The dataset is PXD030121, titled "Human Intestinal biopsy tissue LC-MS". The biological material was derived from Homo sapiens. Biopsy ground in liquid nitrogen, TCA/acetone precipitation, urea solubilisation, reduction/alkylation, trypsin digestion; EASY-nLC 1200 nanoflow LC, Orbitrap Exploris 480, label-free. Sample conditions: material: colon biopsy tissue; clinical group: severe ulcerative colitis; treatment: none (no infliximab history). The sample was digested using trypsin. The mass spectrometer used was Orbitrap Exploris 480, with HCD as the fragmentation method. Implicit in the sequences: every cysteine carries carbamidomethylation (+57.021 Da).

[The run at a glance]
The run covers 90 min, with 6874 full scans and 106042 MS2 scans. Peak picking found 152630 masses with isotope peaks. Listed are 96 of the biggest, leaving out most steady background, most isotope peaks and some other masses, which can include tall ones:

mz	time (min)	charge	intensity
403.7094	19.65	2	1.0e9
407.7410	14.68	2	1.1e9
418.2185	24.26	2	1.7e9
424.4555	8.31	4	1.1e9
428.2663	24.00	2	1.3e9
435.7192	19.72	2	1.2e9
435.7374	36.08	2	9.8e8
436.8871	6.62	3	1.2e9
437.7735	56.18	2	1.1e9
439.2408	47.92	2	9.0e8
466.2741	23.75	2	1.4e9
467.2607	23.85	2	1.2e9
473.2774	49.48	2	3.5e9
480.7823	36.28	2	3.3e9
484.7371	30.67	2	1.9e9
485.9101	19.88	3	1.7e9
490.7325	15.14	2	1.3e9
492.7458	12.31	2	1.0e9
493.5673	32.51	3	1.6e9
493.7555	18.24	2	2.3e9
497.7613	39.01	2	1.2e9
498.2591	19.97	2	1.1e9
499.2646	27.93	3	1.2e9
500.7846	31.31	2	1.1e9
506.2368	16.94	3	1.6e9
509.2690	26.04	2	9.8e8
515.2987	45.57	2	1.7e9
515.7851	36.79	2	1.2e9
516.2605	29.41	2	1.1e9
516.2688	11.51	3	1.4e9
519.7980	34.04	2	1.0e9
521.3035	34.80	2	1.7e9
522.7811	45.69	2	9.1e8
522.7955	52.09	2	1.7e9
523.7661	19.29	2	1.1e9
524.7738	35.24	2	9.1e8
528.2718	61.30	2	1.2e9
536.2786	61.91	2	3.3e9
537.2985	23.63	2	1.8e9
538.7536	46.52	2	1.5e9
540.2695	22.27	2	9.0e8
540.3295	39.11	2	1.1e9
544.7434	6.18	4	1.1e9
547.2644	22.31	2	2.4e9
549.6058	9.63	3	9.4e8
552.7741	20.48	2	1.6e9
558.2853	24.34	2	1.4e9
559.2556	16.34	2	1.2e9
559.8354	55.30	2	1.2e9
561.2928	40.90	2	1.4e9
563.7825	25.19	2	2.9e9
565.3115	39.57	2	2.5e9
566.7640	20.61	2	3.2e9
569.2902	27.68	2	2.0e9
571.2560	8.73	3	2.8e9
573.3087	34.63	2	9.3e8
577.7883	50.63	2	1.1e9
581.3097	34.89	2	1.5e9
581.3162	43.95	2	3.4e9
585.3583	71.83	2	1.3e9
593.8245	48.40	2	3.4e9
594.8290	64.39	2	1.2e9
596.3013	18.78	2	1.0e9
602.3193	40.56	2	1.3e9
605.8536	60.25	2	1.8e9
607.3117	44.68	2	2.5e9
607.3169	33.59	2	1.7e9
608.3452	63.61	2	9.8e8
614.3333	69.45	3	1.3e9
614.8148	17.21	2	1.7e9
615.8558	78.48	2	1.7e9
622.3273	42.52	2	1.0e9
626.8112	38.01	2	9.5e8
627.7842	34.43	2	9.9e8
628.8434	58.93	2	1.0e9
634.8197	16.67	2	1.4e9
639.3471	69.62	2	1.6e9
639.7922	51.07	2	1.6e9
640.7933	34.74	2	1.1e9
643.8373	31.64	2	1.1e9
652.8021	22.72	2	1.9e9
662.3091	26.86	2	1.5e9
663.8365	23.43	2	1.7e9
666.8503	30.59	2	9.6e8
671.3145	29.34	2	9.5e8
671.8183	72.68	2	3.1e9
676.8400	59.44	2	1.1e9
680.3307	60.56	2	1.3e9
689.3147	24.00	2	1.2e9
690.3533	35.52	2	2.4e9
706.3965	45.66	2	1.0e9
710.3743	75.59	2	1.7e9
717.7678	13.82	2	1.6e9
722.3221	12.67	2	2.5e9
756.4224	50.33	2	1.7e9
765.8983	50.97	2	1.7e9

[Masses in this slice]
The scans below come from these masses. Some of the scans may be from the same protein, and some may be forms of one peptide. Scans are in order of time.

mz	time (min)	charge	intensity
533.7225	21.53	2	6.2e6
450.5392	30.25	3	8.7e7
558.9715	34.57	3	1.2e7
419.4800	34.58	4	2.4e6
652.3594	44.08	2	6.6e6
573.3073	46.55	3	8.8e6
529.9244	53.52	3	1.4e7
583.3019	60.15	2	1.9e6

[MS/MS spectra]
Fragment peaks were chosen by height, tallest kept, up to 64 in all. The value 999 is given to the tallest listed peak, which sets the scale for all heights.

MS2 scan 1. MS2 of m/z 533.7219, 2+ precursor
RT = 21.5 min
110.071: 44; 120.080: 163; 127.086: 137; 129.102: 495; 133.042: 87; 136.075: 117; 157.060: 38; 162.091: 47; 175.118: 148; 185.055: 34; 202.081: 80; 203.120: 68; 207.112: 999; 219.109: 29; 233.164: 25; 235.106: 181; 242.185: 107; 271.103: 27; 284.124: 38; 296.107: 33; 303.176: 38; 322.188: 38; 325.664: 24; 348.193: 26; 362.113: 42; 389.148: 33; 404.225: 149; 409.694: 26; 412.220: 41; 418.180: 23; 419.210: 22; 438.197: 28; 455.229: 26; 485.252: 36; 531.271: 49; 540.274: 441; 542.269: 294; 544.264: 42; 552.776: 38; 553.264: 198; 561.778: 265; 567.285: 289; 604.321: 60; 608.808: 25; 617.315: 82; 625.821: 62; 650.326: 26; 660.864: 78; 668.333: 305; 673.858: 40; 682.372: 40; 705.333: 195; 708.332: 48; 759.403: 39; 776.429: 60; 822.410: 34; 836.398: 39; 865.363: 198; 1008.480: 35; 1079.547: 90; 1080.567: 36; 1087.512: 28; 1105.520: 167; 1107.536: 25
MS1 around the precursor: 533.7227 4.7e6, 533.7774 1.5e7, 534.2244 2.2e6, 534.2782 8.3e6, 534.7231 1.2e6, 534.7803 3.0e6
Explained peaks: 175.12 (y(1)), 322.19 (y(2)), 485.25 (y(3)), 542.27 (y(4)), 705.33 (y(5)), 865.36 (y(6)), 202.08 (b(2)), 362.11 (b(3)), 185.06 (b(2)-NH3), 120.08 (Imm-F), 133.04 (Imm-C(cam)), 136.08 (Imm-Y)
Candidate sequences:
- SNCYGYFR, confident
Protein: Regenerating islet-derived protein 4 (REG4, Q9BYZ8)

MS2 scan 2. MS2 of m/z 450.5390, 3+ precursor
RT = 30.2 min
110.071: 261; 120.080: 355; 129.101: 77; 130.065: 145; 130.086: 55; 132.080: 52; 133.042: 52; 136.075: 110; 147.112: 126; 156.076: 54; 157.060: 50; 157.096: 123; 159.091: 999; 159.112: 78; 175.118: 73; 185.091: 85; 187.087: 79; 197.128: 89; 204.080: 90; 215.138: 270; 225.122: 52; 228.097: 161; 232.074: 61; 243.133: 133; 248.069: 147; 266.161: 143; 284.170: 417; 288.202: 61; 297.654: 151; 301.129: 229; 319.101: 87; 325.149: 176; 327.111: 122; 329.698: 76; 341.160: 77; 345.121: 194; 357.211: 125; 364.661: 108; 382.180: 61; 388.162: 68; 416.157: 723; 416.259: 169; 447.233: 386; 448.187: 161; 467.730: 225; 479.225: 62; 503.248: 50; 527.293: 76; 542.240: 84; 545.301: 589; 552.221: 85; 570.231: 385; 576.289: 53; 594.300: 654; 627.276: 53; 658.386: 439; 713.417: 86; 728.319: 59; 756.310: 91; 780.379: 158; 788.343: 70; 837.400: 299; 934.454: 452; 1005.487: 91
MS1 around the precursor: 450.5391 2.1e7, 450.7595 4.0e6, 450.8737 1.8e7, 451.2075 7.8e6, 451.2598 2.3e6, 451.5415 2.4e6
Explained peaks: 147.11 (y(1)), 284.17 (y(2)), 447.23 (y(3)), 594.30 (y(4)), 297.65 (y(4)++), 780.38 (y(5)), 837.40 (y(6)), 934.45 (y(7)), 467.73 (y(7)++), 1005.49 (y(8)), 503.25 (y(8)++), 185.09 (b(2)), 345.12 (b(3)), 416.16 (b(4)), 570.23 (b(6)), 756.31 (b(7)), 129.10 (y(1)-H2O), 130.09 (y(1)-NH3), 266.16 (y(2)-H2O), 576.29 (y(4)-H2O), 382.18 (y(5)-NH3++), 327.11 (b(3)-H2O), 552.22 (b(6)-H2O), 157.10 (a(2)), 388.16 (a(4)), 542.24 (a(6)), 728.32 (a(7)), 204.08 (internal CA-CO), 232.07 (internal CA), 248.07 (internal SC), 301.13 (internal YH), 341.16 (internal PGW), 788.34 (internal PGWFYH), 110.07 (Imm-H), 120.08 (Imm-F), 133.04 (Imm-C(cam)), 136.08 (Imm-Y), 159.09 (Imm-W)
Candidate sequences:
- PSCAPGWFYHK, confident
Protein: Regenerating islet-derived protein 4 (REG4, Q9BYZ8)

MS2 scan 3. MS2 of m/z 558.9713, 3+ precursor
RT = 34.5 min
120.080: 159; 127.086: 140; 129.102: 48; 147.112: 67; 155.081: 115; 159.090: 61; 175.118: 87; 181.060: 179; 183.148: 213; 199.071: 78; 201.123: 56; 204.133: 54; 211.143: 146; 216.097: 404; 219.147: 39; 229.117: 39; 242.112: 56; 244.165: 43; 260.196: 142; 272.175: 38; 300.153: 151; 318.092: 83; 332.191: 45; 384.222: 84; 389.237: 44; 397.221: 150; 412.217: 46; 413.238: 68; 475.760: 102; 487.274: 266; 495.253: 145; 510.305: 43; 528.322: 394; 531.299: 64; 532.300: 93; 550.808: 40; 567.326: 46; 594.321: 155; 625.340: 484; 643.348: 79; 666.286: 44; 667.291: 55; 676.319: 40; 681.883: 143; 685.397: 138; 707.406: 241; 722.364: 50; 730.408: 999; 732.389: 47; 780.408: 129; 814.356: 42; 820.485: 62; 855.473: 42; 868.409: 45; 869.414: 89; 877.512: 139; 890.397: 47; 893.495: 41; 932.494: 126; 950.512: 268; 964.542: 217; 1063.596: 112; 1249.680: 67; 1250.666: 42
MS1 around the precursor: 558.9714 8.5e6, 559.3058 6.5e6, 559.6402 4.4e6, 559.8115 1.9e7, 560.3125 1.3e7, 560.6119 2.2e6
Explained peaks: 175.12 (y(1)), 528.32 (y(4)), 643.35 (y(5)), 780.41 (y(6)), 893.50 (y(7)), 950.51 (y(8)), 475.76 (y(8)++), 1063.60 (y(9)), 532.30 (y(9)++), 1249.68 (y(10)), 625.34 (y(10)++), 681.88 (y(11)++), 730.41 (y(12)++), 487.27 (y(12)+++), 216.10 (b(2)), 932.49 (y(8)-H2O), 199.07 (b(2)-NH3), 183.15 (internal PI-CO), 211.14 (internal PI), 397.22 (internal PIW), 510.31 (internal PIWI), 567.33 (internal PIWIG), 159.09 (Imm-W)
Candidate sequences:
- SQPIWIGLHDPQKR, confident
Protein: Regenerating islet-derived protein 4 (REG4, Q9BYZ8)
Apparently also in the isolation window: GPSGLLVYQGK (2+, m/z 559.81): 147.11 (y(1)), 155.08 (b(2)), 204.13 (y(2)), 242.11 (b(3)), 332.19 (y(3)), 412.22 (b(5)), 495.25 (y(4)), 594.32 (y(5)), 707.41 (y(6)), 820.49 (y(7)), 877.51 (y(8)), 964.54 (y(9))

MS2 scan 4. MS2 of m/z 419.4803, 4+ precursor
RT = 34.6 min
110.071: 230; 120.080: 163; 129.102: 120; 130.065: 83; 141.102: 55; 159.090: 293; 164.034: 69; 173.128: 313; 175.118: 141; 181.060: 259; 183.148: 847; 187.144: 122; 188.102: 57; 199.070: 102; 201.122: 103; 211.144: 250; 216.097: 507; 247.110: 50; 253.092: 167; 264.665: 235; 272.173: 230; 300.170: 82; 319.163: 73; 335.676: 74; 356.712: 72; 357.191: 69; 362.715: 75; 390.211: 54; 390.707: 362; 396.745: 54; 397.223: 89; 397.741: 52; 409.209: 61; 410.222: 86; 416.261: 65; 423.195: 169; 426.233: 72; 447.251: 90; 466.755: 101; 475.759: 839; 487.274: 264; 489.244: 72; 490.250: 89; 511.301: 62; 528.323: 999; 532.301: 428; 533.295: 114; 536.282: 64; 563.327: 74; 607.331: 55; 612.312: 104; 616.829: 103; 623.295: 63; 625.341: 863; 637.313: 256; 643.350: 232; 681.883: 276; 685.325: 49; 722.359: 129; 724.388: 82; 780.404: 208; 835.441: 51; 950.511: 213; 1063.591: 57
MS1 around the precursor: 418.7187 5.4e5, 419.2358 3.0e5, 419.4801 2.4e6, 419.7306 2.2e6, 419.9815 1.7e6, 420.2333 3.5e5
The same neutral mass as scan 3, at another charge and at about the same time. Recurring here: scan 3's y(6), y(8), y(8)++, y(9), y(9)++, y(10)++, y(11)++ and y(12)+++.
Explained peaks: 175.12 (y(1)), 528.32 (y(4)), 264.67 (y(4)++), 643.35 (y(5)), 780.40 (y(6)), 390.71 (y(6)++), 447.25 (y(7)++), 950.51 (y(8)), 475.76 (y(8)++), 1063.59 (y(9)), 532.30 (y(9)++), 625.34 (y(10)++), 681.88 (y(11)++), 487.27 (y(12)+++), 216.10 (b(2)), 426.23 (b(4)), 612.31 (b(5)), 511.30 (y(4)-NH3), 466.76 (y(8)-H2O++), 616.83 (y(10)-NH3++), 199.07 (b(2)-NH3), 409.21 (b(4)-NH3), 188.10 (a(2)), 183.15 (internal PI-CO), 211.14 (internal PI), 253.09 (internal HD), 272.17 (internal IW-CO), 300.17 (internal IW), 357.19 (internal WIG), 397.22 (internal PIW), 423.20 (internal GLHD), 110.07 (Imm-H), 159.09 (Imm-W)
Candidate sequences:
- SQPIWIGLHDPQKR, confident
Protein: Regenerating islet-derived protein 4 (REG4, Q9BYZ8)

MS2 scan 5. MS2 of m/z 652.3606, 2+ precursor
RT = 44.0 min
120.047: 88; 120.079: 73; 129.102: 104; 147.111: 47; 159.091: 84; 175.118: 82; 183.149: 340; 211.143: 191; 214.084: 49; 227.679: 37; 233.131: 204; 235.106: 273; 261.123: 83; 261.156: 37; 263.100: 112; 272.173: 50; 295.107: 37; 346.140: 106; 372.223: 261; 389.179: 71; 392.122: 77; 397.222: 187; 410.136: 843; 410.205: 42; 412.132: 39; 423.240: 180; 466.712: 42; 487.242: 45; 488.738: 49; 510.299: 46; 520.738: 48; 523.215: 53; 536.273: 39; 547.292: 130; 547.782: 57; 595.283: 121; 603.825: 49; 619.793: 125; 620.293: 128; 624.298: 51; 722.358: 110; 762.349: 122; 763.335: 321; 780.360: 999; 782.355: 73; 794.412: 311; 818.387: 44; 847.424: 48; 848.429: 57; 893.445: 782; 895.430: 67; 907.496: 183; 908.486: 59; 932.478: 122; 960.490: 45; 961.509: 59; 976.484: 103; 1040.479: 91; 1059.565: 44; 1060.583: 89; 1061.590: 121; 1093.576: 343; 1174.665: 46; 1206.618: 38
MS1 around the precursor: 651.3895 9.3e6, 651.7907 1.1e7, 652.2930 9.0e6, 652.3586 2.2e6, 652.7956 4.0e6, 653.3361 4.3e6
Explained peaks: 147.11 (y(1)), 372.22 (y(3)), 487.24 (y(4)), 624.30 (y(5)), 794.41 (y(7)), 907.50 (y(8)), 1093.58 (y(9)), 547.29 (y(9)++), 603.83 (y(10)++), 211.14 (b(2)), 397.22 (b(3)), 510.30 (b(4)), 129.10 (y(1)-H2O), 183.15 (a(2)), 159.09 (Imm-W)
Candidate sequences:
- PIWIGLHDPQK, confident
Protein: Regenerating islet-derived protein 4 (REG4, Q9BYZ8)

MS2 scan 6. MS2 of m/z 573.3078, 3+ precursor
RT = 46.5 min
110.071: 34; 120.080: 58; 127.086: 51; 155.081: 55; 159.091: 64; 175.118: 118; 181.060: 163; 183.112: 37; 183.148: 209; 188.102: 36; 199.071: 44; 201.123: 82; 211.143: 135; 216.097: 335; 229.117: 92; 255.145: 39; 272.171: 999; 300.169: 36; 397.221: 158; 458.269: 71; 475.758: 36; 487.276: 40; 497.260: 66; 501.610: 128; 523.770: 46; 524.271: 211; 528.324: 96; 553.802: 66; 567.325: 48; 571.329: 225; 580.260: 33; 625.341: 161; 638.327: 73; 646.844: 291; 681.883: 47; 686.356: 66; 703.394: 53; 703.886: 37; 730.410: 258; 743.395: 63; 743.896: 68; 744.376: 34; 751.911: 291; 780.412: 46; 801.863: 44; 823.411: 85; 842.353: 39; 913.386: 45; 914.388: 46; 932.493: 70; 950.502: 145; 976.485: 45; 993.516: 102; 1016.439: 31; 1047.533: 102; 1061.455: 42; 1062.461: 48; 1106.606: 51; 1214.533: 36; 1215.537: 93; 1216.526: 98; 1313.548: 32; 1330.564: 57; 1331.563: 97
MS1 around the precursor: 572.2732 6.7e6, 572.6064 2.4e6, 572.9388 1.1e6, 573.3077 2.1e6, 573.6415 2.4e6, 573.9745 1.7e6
Against scan 4, this peptide measures about 43.01 Da heavier. Shared peaks include that scan's b(2) and y(1). Moved by the same mass, divided by the ion's charge: scan 4's y(4) to 571.33, y(5) to 686.36, y(6) to 823.41, y(8) to 993.52, y(8)++ to 497.26.
Explained peaks: 175.12 (y(1)), 571.33 (y(4)), 686.36 (y(5)), 823.41 (y(6)), 993.52 (y(8)), 497.26 (y(8)++), 1106.61 (y(9)), 553.80 (y(9)++), 646.84 (y(10)++), 703.39 (y(11)++), 751.91 (y(12)++), 501.61 (y(12)+++), 216.10 (b(2)), 976.49 (y(8)-NH3), 638.33 (y(10)-NH3++), 743.40 (y(12)-NH3++), 199.07 (b(2)-NH3), 188.10 (a(2)), 397.22 (internal PIW), 567.33 (internal PIWIG), 110.07 (Imm-H), 159.09 (Imm-W), 743.90 (y(12)-NH3++ isotope)
Candidate sequences:
- SQPIWIGLHDPQK[+43.0058]R, fairly confident
Protein: Regenerating islet-derived protein 4 (REG4, Q9BYZ8)

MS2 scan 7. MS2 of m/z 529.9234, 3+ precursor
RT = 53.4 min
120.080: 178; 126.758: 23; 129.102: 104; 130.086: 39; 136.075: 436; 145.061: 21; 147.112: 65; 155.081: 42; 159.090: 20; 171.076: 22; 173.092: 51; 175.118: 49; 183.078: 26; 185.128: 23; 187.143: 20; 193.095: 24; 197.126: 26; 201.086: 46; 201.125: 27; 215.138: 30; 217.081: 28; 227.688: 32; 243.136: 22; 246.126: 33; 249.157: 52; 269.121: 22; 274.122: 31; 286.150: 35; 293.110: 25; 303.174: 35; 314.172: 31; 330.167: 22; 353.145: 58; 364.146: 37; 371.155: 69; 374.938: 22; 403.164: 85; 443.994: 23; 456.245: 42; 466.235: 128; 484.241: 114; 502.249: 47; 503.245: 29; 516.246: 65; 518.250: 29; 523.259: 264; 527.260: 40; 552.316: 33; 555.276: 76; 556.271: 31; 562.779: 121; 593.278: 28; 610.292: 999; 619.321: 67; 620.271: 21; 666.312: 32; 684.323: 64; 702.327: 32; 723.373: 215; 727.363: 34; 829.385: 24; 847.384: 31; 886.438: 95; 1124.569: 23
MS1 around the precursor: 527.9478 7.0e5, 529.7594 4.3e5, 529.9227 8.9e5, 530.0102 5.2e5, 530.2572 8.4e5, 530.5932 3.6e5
Explained peaks: 175.12 (y(1)), 303.17 (y(2)), 466.24 (y(3)), 523.26 (y(4)), 610.29 (y(5)), 723.37 (y(6)), 886.44 (y(7)), 201.09 (b(2)), 502.25 (b(5)), 702.33 (b(7)), 286.15 (y(2)-NH3), 183.08 (b(2)-H2O), 371.16 (b(4)-H2O), 484.24 (b(5)-H2O), 555.28 (b(6)-H2O), 684.32 (b(7)-H2O), 847.38 (b(8)-H2O), 173.09 (a(2)), 145.06 (internal SG), 185.13 (internal IA), 187.14 (internal TI-CO), 197.13 (internal TI-H2O), 215.14 (internal TI), 293.11 (internal EY), 314.17 (internal IAE), 364.15 (internal AEY), 136.08 (Imm-Y)
Candidate sequences:
- EASTIAEYISGYQR, confident
Protein: Regenerating islet-derived protein 4 (REG4, Q9BYZ8)

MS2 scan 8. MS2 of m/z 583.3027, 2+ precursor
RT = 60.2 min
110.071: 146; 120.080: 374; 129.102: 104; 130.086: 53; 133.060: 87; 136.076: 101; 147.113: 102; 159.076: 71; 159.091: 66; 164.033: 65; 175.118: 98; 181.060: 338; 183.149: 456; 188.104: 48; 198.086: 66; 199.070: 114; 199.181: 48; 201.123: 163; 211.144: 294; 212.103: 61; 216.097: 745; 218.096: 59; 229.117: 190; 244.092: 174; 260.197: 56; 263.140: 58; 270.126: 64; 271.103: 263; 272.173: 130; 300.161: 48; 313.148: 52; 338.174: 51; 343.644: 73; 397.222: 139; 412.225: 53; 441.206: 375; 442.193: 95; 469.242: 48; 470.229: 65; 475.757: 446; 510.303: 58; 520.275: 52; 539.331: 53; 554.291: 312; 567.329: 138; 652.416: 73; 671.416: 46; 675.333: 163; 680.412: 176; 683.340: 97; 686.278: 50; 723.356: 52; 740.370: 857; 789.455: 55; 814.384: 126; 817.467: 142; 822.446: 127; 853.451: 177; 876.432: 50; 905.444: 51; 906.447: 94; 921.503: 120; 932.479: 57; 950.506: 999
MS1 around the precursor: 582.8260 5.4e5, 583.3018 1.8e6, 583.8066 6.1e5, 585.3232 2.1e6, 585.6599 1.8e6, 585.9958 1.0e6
Compared with scan 3, this peptide measures about 509.30 Da lighter. Recurring here: that scan's b(2). Shifted by that mass, divided by the ion's charge: that scan's y(6) to 271.10 (y(2) here), y(8) to 441.21 (y(4) here), y(9) to 554.29 (y(5) here), y(10) to 740.37 (y(6) here), y(12)++ to 475.76 (y(8)++ here).
Explained peaks: 271.10 (y(2)), 441.21 (y(4)), 554.29 (y(5)), 740.37 (y(6)), 853.45 (y(7)), 950.51 (y(8)), 475.76 (y(8)++), 216.10 (b(2)), 313.15 (b(3)), 198.09 (b(2)-H2O), 199.07 (b(2)-NH3), 188.10 (a(2)), 183.15 (internal PI-CO), 211.14 (internal PI), 397.22 (internal PIW), 510.30 (internal PIWI), 567.33 (internal PIWIG), 680.41 (internal PIWIGL), 110.07 (Imm-H), 159.09 (Imm-W)
Candidate sequences:
- SQPIWIGLHD, confident
Protein: Regenerating islet-derived protein 4 (REG4, Q9BYZ8)

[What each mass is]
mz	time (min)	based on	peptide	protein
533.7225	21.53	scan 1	SNCYGYFR	REG4
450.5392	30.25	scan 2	PSCAPGWFYHK	REG4
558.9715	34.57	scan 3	SQPIWIGLHDPQKR	REG4
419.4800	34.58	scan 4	SQPIWIGLHDPQKR	REG4
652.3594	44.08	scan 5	PIWIGLHDPQK	REG4
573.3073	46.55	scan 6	SQPIWIGLHDPQK[+43.0058]R	REG4
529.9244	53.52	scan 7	EASTIAEYISGYQR	REG4
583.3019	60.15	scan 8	SQPIWIGLHD	REG4

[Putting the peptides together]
- Scans 1, 2, 3, 4, 5, 6, 7 and 8: 6 peptides of Regenerating islet-derived protein 4 (REG4, Q9BYZ8). These scans cover residues 28-46 and 75-102 of its 158 residues.